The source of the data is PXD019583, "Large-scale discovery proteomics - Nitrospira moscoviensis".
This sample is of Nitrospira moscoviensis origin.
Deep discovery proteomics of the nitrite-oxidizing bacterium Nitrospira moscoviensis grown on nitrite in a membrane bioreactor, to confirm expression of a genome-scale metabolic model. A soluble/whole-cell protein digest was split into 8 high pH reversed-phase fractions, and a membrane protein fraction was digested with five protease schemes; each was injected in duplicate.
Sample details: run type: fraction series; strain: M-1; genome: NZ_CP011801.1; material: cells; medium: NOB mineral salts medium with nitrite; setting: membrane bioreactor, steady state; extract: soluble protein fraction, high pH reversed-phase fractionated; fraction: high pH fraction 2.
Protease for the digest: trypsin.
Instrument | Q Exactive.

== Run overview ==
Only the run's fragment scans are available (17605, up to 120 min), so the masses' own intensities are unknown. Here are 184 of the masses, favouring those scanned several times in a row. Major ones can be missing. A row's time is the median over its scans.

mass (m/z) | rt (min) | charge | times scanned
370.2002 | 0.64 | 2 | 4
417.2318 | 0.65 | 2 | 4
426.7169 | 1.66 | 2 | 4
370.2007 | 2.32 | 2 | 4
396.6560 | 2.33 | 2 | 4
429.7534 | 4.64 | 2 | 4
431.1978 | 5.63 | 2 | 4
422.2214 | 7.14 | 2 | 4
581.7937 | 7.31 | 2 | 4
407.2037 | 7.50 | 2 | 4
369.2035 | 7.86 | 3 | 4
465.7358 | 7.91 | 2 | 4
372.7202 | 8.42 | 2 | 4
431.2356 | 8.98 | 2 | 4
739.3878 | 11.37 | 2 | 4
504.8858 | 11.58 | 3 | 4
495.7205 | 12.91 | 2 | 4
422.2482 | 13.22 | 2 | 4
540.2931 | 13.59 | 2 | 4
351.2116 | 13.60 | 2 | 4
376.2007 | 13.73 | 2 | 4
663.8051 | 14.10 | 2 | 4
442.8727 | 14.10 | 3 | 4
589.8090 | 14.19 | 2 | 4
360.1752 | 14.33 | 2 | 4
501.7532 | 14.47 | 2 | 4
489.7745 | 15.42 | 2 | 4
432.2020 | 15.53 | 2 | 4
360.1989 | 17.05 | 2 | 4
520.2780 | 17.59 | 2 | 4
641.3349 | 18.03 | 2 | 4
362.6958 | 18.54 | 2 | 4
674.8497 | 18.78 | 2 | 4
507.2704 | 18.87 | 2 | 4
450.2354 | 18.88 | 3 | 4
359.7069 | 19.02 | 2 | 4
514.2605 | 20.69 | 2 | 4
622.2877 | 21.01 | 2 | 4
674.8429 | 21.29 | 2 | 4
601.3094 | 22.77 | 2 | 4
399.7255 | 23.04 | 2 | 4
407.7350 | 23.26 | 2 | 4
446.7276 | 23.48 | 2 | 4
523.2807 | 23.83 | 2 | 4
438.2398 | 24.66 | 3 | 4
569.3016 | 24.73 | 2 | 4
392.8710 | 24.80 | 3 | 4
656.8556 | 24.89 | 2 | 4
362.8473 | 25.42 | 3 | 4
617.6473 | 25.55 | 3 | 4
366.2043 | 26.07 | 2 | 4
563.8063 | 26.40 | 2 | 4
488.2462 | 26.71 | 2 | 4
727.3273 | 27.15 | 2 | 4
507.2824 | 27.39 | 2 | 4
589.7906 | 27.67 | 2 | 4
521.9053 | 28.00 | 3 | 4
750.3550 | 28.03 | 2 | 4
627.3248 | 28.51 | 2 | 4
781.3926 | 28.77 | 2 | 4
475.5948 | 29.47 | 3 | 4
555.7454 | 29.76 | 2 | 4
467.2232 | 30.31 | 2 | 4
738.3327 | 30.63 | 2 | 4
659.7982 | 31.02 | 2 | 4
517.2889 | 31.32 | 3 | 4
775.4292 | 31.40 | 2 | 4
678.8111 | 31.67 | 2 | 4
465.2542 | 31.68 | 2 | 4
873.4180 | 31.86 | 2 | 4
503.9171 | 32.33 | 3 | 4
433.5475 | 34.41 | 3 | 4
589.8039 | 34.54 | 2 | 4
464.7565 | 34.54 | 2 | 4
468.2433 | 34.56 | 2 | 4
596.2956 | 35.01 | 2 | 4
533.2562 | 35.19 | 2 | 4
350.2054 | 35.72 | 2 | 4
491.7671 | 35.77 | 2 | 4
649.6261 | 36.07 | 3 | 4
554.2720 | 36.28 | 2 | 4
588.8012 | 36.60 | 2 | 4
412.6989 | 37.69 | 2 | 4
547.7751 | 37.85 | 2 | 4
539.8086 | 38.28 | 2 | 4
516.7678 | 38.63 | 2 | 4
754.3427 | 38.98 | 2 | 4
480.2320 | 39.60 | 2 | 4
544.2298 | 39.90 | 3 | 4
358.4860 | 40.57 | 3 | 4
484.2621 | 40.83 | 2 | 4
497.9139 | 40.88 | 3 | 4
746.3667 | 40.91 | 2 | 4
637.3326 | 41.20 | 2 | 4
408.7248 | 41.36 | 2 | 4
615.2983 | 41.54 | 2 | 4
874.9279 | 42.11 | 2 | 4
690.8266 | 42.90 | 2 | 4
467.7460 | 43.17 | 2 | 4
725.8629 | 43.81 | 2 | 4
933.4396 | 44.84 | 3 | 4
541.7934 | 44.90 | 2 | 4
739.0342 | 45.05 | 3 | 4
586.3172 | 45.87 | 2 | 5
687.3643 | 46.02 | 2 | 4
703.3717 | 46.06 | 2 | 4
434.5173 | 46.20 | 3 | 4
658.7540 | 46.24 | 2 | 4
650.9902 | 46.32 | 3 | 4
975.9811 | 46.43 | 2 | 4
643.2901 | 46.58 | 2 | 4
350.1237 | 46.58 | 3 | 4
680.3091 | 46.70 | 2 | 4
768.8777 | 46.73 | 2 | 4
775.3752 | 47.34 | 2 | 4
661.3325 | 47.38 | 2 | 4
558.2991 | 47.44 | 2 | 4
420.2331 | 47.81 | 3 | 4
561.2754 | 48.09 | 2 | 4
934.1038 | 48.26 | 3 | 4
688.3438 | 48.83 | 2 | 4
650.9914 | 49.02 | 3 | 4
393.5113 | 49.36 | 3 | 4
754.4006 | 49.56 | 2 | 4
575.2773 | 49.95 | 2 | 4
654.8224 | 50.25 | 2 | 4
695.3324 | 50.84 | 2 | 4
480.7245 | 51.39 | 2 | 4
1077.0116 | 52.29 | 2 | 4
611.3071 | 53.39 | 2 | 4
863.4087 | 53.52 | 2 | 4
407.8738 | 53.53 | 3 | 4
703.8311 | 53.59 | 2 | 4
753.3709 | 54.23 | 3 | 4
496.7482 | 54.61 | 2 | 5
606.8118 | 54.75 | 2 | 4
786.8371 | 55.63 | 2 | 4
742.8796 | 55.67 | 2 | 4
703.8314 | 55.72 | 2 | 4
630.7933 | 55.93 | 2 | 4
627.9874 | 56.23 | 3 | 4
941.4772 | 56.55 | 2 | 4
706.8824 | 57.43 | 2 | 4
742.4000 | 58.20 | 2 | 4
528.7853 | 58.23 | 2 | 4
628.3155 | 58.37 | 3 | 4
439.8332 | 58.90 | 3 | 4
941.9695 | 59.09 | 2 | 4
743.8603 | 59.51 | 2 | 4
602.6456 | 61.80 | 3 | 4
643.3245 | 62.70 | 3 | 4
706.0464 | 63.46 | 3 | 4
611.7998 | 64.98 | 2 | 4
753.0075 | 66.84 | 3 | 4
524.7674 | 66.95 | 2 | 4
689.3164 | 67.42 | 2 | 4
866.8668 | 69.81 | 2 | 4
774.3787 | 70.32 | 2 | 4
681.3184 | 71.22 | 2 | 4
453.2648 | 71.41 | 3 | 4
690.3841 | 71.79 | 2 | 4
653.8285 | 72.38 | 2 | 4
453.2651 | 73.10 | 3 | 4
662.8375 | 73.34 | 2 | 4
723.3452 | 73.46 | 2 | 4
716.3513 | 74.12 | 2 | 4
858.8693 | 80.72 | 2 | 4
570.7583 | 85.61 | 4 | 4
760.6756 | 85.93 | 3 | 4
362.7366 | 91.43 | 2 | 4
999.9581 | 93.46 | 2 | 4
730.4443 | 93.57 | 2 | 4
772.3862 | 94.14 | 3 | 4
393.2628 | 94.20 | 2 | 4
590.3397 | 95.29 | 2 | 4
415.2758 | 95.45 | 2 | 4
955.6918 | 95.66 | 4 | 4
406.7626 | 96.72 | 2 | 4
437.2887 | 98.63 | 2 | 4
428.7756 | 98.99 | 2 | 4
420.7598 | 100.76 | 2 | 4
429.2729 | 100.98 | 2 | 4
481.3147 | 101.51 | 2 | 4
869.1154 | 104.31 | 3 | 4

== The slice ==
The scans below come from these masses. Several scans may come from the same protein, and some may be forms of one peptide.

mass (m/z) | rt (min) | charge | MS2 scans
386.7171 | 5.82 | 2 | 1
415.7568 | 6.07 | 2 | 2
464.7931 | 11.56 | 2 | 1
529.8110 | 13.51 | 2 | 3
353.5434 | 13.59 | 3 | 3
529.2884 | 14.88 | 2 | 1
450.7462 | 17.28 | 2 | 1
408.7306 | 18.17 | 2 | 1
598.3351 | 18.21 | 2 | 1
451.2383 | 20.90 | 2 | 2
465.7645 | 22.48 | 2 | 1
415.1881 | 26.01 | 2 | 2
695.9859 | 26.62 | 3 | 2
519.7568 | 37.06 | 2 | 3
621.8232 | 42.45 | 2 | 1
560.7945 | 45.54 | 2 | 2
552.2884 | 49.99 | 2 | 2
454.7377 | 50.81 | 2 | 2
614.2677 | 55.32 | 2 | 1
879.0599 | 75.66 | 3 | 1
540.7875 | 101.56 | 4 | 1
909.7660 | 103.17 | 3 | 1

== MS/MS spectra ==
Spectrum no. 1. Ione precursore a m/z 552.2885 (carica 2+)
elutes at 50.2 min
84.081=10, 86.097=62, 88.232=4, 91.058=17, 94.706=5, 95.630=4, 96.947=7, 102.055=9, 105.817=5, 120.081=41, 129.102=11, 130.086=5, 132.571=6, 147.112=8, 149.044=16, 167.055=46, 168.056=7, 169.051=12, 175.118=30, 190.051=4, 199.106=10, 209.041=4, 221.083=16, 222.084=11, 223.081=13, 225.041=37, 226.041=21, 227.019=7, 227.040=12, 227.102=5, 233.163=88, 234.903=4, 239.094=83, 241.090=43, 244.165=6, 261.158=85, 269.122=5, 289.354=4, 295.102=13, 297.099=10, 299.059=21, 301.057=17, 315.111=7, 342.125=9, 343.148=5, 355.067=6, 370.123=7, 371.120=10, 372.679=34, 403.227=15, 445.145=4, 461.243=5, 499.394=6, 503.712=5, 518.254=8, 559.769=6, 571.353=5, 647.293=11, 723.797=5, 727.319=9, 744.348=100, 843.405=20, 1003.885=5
Labelled peaks:
immonium L/I 86.097
immonium E 102.055
immonium F 120.081
y1 175.118
PE-28 internal 199.106
PE internal 227.102
a2 233.163
b2 261.158
PED internal 342.125
y6^2+ 372.679
y3 403.227
y4 518.254
y5 647.293
y6-17 727.319
y6 744.348
Matches:
1. LFVPEDVER (prob. 0.99)

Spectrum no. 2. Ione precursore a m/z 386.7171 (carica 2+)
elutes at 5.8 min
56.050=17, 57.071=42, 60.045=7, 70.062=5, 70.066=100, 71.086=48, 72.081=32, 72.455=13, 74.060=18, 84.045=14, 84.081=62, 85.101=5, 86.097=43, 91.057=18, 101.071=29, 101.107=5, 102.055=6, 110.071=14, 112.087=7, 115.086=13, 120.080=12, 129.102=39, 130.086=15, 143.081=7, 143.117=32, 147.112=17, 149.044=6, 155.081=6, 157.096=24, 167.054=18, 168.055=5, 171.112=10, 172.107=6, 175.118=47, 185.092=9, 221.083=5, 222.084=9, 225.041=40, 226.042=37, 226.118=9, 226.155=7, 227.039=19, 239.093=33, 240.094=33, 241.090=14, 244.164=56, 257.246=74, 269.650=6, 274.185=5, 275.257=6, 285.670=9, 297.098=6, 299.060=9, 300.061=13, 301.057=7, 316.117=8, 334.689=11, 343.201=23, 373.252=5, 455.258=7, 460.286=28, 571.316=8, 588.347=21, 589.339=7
Labelled peaks:
a1 60.045
immonium P 70.066
immonium V 72.081
immonium Q-17 84.045
immonium Q 101.071
immonium R-17 112.087
a2 157.096
y1 175.118
b2 185.092
y2 274.185
y5-18^2+ 285.670
y6-17^2+ 334.689
y6^2+ 343.201
y3 373.252
y4 460.286
y5-17 571.316
y5 588.347
Matches:
1. SPQSVVR (prob. 0.99)

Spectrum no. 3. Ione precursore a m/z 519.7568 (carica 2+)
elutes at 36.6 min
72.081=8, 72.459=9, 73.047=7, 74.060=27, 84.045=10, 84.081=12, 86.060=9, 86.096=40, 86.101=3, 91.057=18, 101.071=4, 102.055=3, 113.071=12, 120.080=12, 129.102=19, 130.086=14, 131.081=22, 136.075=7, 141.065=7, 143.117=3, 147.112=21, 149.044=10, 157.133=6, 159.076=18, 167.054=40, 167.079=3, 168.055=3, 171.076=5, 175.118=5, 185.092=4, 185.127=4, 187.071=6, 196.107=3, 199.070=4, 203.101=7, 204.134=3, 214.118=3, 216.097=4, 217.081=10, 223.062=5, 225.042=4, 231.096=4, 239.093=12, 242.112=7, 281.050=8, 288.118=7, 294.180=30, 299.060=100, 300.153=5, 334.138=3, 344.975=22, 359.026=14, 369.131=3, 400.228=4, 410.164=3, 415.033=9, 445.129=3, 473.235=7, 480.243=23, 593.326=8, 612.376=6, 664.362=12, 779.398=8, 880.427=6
Labelled peaks:
immonium T 74.060
immonium E-18 84.045
immonium K-17 84.081
immonium L/I 86.096
immonium E 102.055
immonium F 120.080
y1-18 129.102
y1-17 130.086
a2 131.081
b2-18 141.065
y1 147.112
b2 159.076
b3-18 242.112
TDA internal 288.118
y2 294.180
DAI internal 300.153
GEF internal 334.138
y4 480.243
y5 593.326
y6 664.362
Matches:
1. GTTDAIGEFK (prob. 0.99)

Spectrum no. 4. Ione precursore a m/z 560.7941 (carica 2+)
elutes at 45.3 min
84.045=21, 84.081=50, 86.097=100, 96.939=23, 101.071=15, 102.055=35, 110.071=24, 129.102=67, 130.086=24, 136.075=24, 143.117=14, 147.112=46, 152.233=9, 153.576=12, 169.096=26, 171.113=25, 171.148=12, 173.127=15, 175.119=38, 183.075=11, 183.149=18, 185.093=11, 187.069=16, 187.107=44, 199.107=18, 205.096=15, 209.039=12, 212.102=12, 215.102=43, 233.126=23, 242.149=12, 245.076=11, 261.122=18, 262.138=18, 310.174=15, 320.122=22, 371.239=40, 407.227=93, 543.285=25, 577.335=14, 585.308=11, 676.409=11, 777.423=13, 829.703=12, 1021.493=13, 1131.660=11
Labelled peaks:
immonium E-18 84.045
immonium K-17 84.081
immonium L/I 86.097
immonium E 102.055
y1-18 129.102
y1-17 130.086
immonium Y 136.075
y1 147.112
a2 187.107
b2 215.102
y2 310.174
y3 407.227
y5 577.335
Matches:
1. VDETVGLPYK (prob. 0.99)

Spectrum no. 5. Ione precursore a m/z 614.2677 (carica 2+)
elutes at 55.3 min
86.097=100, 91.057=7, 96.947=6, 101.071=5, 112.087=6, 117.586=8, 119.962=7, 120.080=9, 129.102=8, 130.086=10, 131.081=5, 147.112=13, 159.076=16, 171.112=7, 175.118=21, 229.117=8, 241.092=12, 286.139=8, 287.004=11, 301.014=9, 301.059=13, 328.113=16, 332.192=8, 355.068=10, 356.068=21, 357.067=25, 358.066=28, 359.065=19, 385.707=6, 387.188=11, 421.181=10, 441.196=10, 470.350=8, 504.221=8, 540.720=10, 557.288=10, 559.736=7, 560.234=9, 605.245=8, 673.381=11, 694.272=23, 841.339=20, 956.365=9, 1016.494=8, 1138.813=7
Labelled peaks:
immonium L/I 86.097
immonium R-17 112.087
immonium F 120.080
a2 131.081
b2 159.076
y1 175.118
GLD internal 286.139
y3 421.181
y6 694.272
y7 841.339
y8 956.365
Matches:
1. TGLDFGTDMDR (prob. 0.99)

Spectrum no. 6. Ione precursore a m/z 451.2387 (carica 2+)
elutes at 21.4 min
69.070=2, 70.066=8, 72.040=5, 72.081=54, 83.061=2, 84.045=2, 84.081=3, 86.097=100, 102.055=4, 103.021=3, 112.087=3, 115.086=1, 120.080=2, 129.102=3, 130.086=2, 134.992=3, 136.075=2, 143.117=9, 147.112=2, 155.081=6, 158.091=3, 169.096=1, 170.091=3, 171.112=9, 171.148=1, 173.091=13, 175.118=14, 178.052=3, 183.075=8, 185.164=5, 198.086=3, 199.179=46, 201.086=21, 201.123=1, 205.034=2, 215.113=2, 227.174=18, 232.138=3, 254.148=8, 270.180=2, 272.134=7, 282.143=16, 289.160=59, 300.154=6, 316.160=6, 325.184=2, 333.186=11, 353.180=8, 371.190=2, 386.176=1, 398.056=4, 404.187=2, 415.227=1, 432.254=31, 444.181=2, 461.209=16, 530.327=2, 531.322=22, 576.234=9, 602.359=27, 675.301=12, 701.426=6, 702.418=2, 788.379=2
Labelled peaks:
immonium V 72.081
immonium L/I 86.097
immonium R-17 112.087
y1-17 158.091
y1 175.118
a2 199.179
b2 227.174
y2-17 272.134
y2 289.160
y3-18 386.176
y3 404.187
y4-17 444.181
y4 461.209
y5 576.234
y6 675.301
y7 788.379
Matches:
1. ILVDGN[Deamidated]NR (prob. 0.99)

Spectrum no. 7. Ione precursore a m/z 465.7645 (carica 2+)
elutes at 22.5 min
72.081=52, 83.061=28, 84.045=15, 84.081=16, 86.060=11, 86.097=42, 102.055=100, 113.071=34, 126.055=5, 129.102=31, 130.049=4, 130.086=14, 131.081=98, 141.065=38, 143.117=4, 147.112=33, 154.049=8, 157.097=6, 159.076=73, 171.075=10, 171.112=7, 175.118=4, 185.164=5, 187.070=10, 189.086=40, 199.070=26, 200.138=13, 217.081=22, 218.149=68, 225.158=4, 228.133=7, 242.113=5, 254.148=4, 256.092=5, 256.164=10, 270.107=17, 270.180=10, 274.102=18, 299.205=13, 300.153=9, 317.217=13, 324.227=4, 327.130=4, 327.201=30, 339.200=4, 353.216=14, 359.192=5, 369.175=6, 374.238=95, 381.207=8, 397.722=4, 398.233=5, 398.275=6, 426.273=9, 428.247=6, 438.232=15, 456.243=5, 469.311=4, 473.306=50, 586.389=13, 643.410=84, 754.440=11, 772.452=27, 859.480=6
Labelled peaks:
immonium V 72.081
immonium E-18 84.045
immonium K-17 84.081
immonium L/I 86.097
immonium E 102.055
y1-18 129.102
y1-17 130.086
a2 131.081
b2-18 141.065
GL-28 internal 143.117
y1 147.112
VG internal 157.097
b2 159.076
GL internal 171.112
EG internal 187.070
SE-28 internal 189.086
SE-18 internal 199.070
y2-18 200.138
SE internal 217.081
y2 218.149
GVA internal 228.133
SEG-18 internal 256.092
VGV internal 256.164
b3-18 270.107
GLV internal 270.180
SEG internal 274.102
y3-18 299.205
EGL internal 300.153
y3 317.217
b4-18 327.130
GLVG internal 327.201
y4 374.238
y5 473.306
y6 586.389
y7 643.410
y8-18 754.440
y8 772.452
y9 859.480
Matches:
1. ASEGLVGVAK (prob. 0.99)

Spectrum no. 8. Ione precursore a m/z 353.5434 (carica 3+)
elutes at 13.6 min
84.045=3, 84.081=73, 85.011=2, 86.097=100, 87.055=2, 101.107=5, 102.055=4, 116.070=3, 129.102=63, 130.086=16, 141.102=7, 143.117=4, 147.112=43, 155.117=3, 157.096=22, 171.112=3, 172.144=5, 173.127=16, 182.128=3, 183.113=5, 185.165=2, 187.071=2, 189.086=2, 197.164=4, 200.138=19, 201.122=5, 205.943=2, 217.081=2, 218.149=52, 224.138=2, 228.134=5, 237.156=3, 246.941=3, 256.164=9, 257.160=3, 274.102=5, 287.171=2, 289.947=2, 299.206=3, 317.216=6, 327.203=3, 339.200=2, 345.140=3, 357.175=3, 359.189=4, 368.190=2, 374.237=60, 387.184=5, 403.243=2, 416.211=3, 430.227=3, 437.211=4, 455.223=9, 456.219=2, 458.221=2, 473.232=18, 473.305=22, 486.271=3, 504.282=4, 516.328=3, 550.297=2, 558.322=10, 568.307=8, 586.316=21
Relative to scan 7, the neutral mass is about 128.09 Da heavier. The peaks in common include scan 7's y1, y2, y3, y4 and y5. Moved by the same mass: scan 7's b2 to 287.171 (b3 here).
Labelled peaks:
immonium E-18 84.045
immonium K-17 84.081
immonium L/I 86.097
a1 101.107
immonium E 102.055
y1-18 129.102
y1-17 130.086
GL-28 internal 143.117
y1 147.112
VG internal 157.096
GL internal 171.112
a2 172.144
b2-18 182.128
b2-17 183.113
EG internal 187.071
SE-28 internal 189.086
b2 200.138
y2-17 201.122
SE internal 217.081
y2 218.149
GVA internal 228.134
y5^2+ 237.156
VGV internal 256.164
SEG internal 274.102
b3 287.171
y3-18 299.206
y3 317.216
GLVG internal 327.203
ASEG internal 345.140
y4 374.237
SEGL internal 387.184
b4 416.211
b5-18 455.223
b5 473.232
y5 473.305
a6 558.322
b6-18 568.307
b6 586.316
Matches:
1. KASEGLVGVAK (prob. 0.99)

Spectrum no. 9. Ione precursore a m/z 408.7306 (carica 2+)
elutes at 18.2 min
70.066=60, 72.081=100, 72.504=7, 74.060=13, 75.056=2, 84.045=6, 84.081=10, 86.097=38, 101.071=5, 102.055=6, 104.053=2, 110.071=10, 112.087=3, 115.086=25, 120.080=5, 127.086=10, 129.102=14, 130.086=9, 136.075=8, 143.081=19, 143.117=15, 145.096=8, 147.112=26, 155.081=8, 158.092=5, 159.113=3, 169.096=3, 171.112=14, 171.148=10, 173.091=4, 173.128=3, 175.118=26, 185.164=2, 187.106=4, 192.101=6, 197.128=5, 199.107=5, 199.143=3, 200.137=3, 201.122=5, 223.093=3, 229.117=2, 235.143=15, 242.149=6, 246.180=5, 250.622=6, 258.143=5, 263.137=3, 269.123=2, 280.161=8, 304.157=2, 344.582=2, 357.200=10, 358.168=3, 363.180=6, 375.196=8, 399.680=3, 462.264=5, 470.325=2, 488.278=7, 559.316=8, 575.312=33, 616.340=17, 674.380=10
Labelled peaks:
immonium V 72.081
immonium E-18 84.045
immonium L/I 86.097
immonium E 102.055
immonium R-17 112.087
a2 115.086
b2 143.081
AV-28 internal 143.117
y1-17 158.092
VS-28 internal 159.113
VS-18 internal 169.096
AV internal 171.112
SL-28 internal 173.128
y1 175.118
VS internal 187.106
SL internal 201.122
b3 242.149
AVS internal 258.143
y2 304.157
y3-17 358.168
y3 375.196
y4 488.278
y5 575.312
y6 674.380
Matches:
1. AAVSLAER (prob. 0.99)

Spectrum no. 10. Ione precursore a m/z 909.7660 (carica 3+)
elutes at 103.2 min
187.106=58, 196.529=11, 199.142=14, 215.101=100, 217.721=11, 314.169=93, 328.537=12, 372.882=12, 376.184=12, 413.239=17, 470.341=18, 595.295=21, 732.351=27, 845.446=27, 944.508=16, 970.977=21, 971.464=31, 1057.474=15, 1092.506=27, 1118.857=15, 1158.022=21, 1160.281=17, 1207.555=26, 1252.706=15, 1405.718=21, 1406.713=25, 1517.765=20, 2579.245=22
Labelled peaks:
a2 187.106
VV internal 199.142
b2 215.101
b3 314.169
b4 413.239
y4 595.295
y5 732.351
y6 845.446
y7 944.508
y17^2+ 970.977
y20^2+ 1092.506
y21^2+ 1158.022
y22^2+ 1207.555
y12 1517.765
Matches:
1. DVVVMAGDGGTADIGFQQVLHSWFR and a sodium ion in place of a proton (+21.982 Da), position not fixed by the fragments (prob. 0.40)

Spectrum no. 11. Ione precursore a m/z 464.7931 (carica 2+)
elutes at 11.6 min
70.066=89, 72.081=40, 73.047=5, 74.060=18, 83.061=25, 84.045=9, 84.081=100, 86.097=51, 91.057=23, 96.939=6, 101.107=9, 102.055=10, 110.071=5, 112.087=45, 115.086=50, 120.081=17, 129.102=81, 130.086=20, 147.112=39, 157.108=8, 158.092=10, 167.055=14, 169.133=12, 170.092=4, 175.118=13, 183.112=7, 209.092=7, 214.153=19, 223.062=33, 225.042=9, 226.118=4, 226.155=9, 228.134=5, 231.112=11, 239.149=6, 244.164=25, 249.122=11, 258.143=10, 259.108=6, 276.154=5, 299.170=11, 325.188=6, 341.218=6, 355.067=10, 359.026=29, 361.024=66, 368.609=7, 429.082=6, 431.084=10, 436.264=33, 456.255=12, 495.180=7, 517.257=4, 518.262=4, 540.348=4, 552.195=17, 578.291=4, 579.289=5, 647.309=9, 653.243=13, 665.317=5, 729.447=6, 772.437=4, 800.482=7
Labelled peaks:
immonium V 72.081
immonium E-18 84.045
immonium K-17 84.081
immonium L/I 86.097
a1 101.107
immonium E 102.055
y1-18 129.102
y1-17 130.086
y1 147.112
b2-17 183.112
y2-18 258.143
y2 276.154
b5 540.348
y6 729.447
y7 800.482
Matches:
1. KAVQLIEK (prob. 0.99)

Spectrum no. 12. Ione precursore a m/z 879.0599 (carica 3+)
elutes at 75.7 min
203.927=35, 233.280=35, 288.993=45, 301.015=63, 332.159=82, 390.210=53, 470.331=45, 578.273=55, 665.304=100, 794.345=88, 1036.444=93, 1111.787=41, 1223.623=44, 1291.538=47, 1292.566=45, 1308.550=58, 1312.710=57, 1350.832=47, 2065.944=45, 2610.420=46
Labelled peaks:
b3-18 332.159
y3 390.210
y5 578.273
y6 665.304
y7 794.345
y10 1036.444
y13-17 1291.538
y13 1308.550
Matches:
1. FTTIMLDNEVYGNTGGQESGMTNR (prob. 0.90)

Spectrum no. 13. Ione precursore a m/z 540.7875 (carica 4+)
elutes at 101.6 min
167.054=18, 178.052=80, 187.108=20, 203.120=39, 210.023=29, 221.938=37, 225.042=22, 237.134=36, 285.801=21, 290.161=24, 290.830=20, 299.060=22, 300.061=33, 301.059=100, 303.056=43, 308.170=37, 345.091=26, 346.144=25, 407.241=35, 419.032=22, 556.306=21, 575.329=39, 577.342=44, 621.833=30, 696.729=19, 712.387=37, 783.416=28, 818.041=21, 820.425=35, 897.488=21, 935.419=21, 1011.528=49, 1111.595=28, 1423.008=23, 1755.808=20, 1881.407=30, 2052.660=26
Labelled peaks:
b2 237.134
b3-18 290.161
b3 308.170
DVM internal 346.144
b4 407.241
y4 575.329
b6 577.342
y5 712.387
y6 783.416
b9 820.425
y8 1011.528
Matches:
1. HVAVIGAGDVMVDIAHWLTR (prob. 0.90)

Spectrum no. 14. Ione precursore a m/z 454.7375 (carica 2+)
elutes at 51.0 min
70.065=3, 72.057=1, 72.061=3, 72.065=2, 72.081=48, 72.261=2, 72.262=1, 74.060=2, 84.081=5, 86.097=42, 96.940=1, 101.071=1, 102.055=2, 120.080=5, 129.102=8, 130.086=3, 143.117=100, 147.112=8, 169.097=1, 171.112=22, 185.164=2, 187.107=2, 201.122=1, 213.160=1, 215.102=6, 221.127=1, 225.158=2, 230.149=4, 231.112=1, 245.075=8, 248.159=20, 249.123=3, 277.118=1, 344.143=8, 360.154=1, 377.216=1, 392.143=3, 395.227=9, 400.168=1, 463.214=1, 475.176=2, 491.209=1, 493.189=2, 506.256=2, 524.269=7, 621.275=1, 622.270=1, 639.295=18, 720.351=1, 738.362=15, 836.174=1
Labelled peaks:
immonium V 72.081
immonium T 74.060
immonium K-17 84.081
immonium L/I 86.097
immonium E 102.055
immonium F 120.080
y1-18 129.102
y1-17 130.086
a2 143.117
y1 147.112
b2 171.112
LV-28 internal 185.164
VD-28 internal 187.107
LV internal 213.160
VD internal 215.102
FT-28 internal 221.127
y2-18 230.149
FT-18 internal 231.112
DE internal 245.075
y2 248.159
FT internal 249.123
EF internal 277.118
VDE internal 344.143
y3-18 377.216
DEF internal 392.143
y3 395.227
VDEF internal 491.209
DEFT internal 493.189
y4-18 506.256
y4 524.269
y5-17 622.270
y5 639.295
y6-18 720.351
y6 738.362
Matches:
1. GLVDEFTK (prob. 0.99)

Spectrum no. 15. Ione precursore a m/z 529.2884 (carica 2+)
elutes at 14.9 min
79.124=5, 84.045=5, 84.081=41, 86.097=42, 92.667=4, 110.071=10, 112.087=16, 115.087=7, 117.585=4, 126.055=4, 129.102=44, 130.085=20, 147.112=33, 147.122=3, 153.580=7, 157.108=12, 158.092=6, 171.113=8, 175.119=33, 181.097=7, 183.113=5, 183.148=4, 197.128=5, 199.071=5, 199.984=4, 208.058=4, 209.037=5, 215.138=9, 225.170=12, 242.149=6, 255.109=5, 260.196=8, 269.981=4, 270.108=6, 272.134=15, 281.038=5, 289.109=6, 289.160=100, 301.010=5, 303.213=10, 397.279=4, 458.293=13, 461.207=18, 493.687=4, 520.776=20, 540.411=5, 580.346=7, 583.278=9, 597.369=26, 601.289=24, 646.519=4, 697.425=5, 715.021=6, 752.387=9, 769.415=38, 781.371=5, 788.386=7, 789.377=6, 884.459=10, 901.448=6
Compared with scan 6, the neutral mass is about 156.10 Da heavier. The peaks in common include that scan's y1, y2, y4 and y7.
Labelled peaks:
immonium L/I 86.097
immonium R-17 112.087
y1-18 157.108
y1-17 158.092
y1 175.119
y2-17 272.134
y2 289.160
y4 461.207
precursor-17^2+ 520.776
b5-17 580.346
b5 597.369
b7-17 752.387
b7 769.415
y7 788.386
Matches:
1. RILVDGN[Deamidated]NR (prob. 0.99)

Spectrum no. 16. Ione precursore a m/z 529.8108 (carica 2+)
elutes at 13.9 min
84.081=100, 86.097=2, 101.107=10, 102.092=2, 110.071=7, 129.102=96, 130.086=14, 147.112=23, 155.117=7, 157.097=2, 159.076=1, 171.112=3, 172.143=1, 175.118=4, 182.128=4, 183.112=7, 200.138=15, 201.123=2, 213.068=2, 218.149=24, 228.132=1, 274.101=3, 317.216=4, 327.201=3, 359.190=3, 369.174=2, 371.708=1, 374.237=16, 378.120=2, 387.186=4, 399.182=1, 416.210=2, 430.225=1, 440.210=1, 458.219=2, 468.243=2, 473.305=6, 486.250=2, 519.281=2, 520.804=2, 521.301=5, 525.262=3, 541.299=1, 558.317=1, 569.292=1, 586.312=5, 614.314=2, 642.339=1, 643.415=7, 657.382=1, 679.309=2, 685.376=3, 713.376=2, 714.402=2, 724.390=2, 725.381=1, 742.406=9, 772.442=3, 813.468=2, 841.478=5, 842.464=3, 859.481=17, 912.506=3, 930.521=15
The same neutral mass as scan 8, in a different charge state and at about the same time. Shared peaks include scan 8's b2, b4, b6, y1, y2, y3, y4 and y5.
Labelled peaks:
immonium K-17 84.081
immonium L/I 86.097
a1 101.107
y1-18 129.102
y1-17 130.086
y1 147.112
VG internal 157.097
AS internal 159.076
GL internal 171.112
a2 172.143
b2-18 182.128
b2-17 183.112
b2 200.138
y2-17 201.123
y2 218.149
GVA internal 228.132
SEG internal 274.101
y3 317.216
GLVG internal 327.201
b8^2+ 371.708
y4 374.237
SEGL internal 387.186
b4-17 399.182
b4 416.210
y5 473.305
precursor-18^2+ 520.804
precursor-17^2+ 521.301
a6 558.317
b6-17 569.292
b6 586.312
y7 643.415
b7 685.376
b8-18 724.390
b8-17 725.381
b8 742.406
y8 772.442
b9 841.478
y9-17 842.464
y9 859.481
b10 912.506
y10 930.521
Matches:
1. KASEGLVGVAK (prob. 0.99)

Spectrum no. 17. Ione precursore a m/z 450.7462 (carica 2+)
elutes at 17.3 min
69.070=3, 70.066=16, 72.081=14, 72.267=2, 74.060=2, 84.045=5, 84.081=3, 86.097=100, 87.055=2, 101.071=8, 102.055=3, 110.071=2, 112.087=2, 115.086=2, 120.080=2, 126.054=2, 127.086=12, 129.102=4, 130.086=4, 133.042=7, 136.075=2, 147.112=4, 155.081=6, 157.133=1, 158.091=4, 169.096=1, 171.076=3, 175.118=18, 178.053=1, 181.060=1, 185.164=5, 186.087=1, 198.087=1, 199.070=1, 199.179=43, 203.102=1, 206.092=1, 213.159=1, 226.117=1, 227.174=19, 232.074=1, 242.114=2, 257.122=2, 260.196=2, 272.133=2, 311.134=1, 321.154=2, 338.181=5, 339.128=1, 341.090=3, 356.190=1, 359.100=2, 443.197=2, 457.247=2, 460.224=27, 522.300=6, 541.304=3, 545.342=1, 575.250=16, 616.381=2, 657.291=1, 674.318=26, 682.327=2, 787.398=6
Relative to scan 6, this peptide measures about 0.99 Da lighter. Shared peaks include scan 6's b2 and y1. Moved by the same mass: scan 6's y4 to 460.224, y5 to 575.250, y6 to 674.318, y7 to 787.398.
Labelled peaks:
immonium V 72.081
immonium L/I 86.097
immonium N 87.055
immonium R-17 112.087
y1-17 158.091
y1 175.118
LV-28 internal 185.164
a2 199.179
LV internal 213.159
b2 227.174
y2-17 272.133
y4-17 443.197
y4 460.224
y5 575.250
y6-17 657.291
y6 674.318
y7 787.398
Matches:
1. ILVDGNNR (prob. 0.99)

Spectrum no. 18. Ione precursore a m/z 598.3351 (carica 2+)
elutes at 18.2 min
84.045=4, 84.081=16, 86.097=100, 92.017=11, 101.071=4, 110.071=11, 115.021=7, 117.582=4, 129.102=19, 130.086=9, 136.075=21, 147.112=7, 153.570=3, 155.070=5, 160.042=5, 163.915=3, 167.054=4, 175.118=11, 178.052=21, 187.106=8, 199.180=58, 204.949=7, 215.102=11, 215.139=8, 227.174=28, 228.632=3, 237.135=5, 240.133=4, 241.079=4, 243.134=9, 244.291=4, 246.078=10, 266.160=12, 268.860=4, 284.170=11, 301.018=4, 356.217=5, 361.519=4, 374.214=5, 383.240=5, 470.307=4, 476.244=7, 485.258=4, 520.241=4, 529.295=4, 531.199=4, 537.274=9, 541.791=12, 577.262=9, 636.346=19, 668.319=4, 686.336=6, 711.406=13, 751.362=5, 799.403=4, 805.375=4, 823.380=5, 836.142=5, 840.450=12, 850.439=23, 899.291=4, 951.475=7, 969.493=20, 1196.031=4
Labelled peaks:
immonium E-18 84.045
immonium K-17 84.081
immonium L/I 86.097
immonium H 110.071
y1-18 129.102
y1-17 130.086
y1 147.112
a2 199.180
LE-28 internal 215.139
b2 227.174
VH internal 237.135
LE internal 243.134
y2-18 266.160
y2 284.170
b3 356.217
y3 383.240
y8-18^2+ 476.244
b4 485.258
y9^2+ 541.791
y6 711.406
y7 840.450
y8-18 951.475
y8 969.493
Matches:
1. ILEEAEKVHK (prob. 0.99)

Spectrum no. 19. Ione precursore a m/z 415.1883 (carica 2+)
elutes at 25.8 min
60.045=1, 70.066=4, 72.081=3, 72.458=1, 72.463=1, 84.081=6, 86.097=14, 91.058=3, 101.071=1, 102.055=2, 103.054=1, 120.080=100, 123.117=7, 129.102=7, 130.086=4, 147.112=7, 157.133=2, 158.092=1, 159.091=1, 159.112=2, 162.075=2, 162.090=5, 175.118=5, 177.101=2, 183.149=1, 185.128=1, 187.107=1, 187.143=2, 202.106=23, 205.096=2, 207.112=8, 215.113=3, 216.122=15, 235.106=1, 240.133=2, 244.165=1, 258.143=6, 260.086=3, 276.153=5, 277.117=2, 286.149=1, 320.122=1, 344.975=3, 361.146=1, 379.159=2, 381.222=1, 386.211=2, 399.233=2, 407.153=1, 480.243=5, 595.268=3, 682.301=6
Labelled peaks:
immonium S 60.045
immonium K-17 84.081
immonium E 102.055
immonium F 120.080
y1-18 129.102
y1-17 130.086
y1 147.112
GF-28 internal 177.101
GF internal 205.096
a2 207.112
b2 235.106
y2-18 258.143
SN[Deamidated]G internal 260.086
y2 276.153
FE internal 277.117
N[Deamidated]GF internal 320.122
a4 379.159
b4 407.153
y4 480.243
y5 595.268
y6 682.301
Matches:
1. FSN[Deamidated]GFEK (prob. 0.99)

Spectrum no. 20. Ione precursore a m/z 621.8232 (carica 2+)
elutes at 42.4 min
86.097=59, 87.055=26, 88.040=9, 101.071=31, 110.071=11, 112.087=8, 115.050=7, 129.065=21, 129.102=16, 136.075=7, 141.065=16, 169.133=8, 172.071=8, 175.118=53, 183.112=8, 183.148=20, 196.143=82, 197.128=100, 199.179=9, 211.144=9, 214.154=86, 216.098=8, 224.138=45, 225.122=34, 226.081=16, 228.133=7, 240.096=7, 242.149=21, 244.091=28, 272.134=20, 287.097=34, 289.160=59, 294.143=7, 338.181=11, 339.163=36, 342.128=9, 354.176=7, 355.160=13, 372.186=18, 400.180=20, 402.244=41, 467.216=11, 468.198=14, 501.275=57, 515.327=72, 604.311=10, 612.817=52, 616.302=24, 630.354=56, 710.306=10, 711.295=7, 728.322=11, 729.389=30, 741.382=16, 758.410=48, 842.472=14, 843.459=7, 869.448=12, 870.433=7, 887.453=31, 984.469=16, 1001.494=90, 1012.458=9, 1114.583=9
Labelled peaks:
immonium L/I 86.097
immonium N 87.055
immonium D 88.040
a1 101.071
immonium R-17 112.087
y1 175.118
a2 214.154
NE-28 internal 216.098
b2-18 224.138
b2-17 225.122
NE-18 internal 226.081
LN internal 228.133
b2 242.149
NE internal 244.091
y2-17 272.134
y2 289.160
b3-18 338.181
b3-17 339.163
y3 402.244
y4 515.327
precursor-18^2+ 612.817
y5 630.354
b6-18 710.306
b6-17 711.295
b6 728.322
y6-17 741.382
y6 758.410
y7-18 869.448
y7-17 870.433
y7 887.453
y8-17 984.469
y8 1001.494
y9 1114.583
Matches:
1. QLNEQDLINR (prob. 0.99)

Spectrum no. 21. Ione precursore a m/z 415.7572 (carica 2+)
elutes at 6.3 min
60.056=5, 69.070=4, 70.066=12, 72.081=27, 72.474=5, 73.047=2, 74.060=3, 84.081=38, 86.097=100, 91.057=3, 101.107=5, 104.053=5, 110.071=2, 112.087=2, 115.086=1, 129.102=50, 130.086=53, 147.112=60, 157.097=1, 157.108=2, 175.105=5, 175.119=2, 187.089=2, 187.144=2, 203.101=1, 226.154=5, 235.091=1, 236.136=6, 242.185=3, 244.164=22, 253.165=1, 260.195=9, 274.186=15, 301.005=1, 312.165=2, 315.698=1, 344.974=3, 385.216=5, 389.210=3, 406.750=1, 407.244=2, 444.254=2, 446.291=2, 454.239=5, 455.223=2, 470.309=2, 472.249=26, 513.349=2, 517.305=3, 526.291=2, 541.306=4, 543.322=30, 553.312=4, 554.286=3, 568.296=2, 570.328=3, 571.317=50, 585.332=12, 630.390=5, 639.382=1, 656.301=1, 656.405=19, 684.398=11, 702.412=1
Labelled peaks:
immonium V 72.081
immonium K-17 84.081
immonium L/I 86.097
immonium K 101.107
immonium R-17 112.087
y1-18 129.102
y1-17 130.086
y1 147.112
y2-18 242.185
y2 260.195
b3 385.216
precursor-18^2+ 406.750
precursor-17^2+ 407.244
a4 444.254
y4 446.291
b4-18 454.239
b4-17 455.223
b4 472.249
a5 543.322
b5-17 554.286
b5 571.317
a6 656.405
b6 684.398
Matches:
1. RVESVIK (prob. 0.95)

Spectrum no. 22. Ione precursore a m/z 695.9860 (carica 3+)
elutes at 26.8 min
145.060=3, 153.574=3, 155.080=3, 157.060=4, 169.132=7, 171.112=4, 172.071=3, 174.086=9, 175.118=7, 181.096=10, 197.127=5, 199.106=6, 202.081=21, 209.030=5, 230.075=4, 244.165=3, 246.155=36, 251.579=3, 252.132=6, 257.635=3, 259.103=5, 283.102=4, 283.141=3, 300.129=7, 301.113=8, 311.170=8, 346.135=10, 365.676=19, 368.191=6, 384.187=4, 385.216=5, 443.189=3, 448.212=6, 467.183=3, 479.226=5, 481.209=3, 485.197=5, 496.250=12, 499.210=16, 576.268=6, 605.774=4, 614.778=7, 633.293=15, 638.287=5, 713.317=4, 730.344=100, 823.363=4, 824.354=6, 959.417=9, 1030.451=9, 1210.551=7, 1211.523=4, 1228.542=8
Labelled peaks: nothing assigned
Matches: no reliable match

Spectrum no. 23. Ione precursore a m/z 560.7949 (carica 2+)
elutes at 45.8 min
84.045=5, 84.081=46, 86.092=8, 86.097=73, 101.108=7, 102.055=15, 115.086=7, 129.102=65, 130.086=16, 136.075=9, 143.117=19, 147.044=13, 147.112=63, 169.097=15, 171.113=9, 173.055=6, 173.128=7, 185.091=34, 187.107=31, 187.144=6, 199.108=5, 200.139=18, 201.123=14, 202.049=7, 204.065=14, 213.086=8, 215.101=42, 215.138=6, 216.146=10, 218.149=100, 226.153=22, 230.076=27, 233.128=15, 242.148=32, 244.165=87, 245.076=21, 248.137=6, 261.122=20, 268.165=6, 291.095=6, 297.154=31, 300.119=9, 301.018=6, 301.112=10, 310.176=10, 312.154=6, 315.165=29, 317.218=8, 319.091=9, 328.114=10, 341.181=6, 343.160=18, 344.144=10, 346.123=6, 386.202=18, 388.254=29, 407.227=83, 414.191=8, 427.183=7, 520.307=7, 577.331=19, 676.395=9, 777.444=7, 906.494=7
Same precursor as scan 4 and at about the same time. The peaks in common include that scan's b2, y1, y2, y3 and y5.
Labelled peaks:
immonium E-18 84.045
immonium K-17 84.081
immonium L/I 86.097
immonium K 101.108
immonium E 102.055
y1-18 129.102
y1-17 130.086
immonium Y 136.075
y1 147.112
a2 187.107
b2 215.101
GLP internal 268.165
y2 310.176
DET-18 internal 328.114
b3 344.144
DET internal 346.123
y3 407.227
b4-18 427.183
y4 520.307
y5 577.331
y6 676.395
y7 777.444
y8 906.494
Matches:
1. VDETVGLPYK (prob. 0.99)

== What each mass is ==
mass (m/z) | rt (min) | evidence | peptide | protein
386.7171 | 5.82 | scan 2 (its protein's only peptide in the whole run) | SPQSVVR | Methyltransferase domain-containing protein (A0A0K2GBY6) (rests on one peptide)
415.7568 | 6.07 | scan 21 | RVESVIK | forB
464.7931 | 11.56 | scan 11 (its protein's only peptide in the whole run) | KAVQLIEK | Putative Zn-dependent peptidase, M16 family (A0A0K2GIW3) (rests on one peptide)
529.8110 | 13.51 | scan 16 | KASEGLVGVAK | Putative Ferredoxin-NADP(+) reductase (A0A0K2GCC5)
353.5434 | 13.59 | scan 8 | KASEGLVGVAK | Putative Ferredoxin-NADP(+) reductase (A0A0K2GCC5)
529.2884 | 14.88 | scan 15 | RILVDGN[Deamidated]NR | Putative Ferredoxin-NADP(+) reductase (A0A0K2GCC5)
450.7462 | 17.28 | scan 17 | ILVDGNNR | Putative Ferredoxin-NADP(+) reductase (A0A0K2GCC5)
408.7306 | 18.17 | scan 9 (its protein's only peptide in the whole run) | AAVSLAER | yabD (rests on one peptide)
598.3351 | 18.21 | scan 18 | ILEEAEKVHK | Putative Ferredoxin-NADP(+) reductase (A0A0K2GCC5)
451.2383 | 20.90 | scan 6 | ILVDGN[Deamidated]NR | Putative Ferredoxin-NADP(+) reductase (A0A0K2GCC5)
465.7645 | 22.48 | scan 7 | ASEGLVGVAK | Putative Ferredoxin-NADP(+) reductase (A0A0K2GCC5)
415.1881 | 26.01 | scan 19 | FSN[Deamidated]GFEK | forB
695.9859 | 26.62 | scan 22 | unknown | -
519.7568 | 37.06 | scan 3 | GTTDAIGEFK | Putative Ferredoxin-NADP(+) reductase (A0A0K2GCC5)
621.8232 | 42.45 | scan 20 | QLNEQDLINR | Glucose-6-phosphate isomerase (A0A0K2G769)
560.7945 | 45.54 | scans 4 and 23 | VDETVGLPYK | Putative Ferredoxin-NADP(+) reductase (A0A0K2GCC5)
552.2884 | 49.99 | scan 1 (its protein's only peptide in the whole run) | LFVPEDVER | Putative phytochrome sensor protein (A0A0K2G7K2) (rests on one peptide)
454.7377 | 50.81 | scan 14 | GLVDEFTK | Putative Ferredoxin-NADP(+) reductase (A0A0K2GCC5)
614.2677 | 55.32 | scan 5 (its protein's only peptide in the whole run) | TGLDFGTDMDR | Uncharacterized protein (A0A0K2GC11) (rests on one peptide)
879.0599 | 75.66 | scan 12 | FTTIMLDNEVYGNTGGQESGMTNR | forB
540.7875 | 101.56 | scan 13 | HVAVIGAGDVMVDIAHWLTR | Putative Ferredoxin-NADP(+) reductase (A0A0K2GCC5)
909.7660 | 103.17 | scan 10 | DVVVMAGDGGTADIGFQQVLHSWFR with a sodium ion in place of a proton (+21.982 Da); the site is not settled (only a guess) | forB, if the peptide is right

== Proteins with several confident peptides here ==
- Scans 3, 4, 6, 7, 8, 13, 14, 15, 16, 17, 18 and 23: 9 peptides of Putative Ferredoxin-NADP(+) reductase (NITMOv2_2087, A0A0K2GCC5). These scans cover residues 148-167, 228-235, 255-263, 305-314, 356-366 and 415-434 of its 450 residues.
- Scans 12, 19 and 21: 3 peptides of 2-oxoacid:ferredoxin oxidoreductase, beta subunit (forB, A0A0K2G8D4). These scans cover residues 8-14, 150-173 and 213-219 of its 299 residues. Scan 10 may belong here too.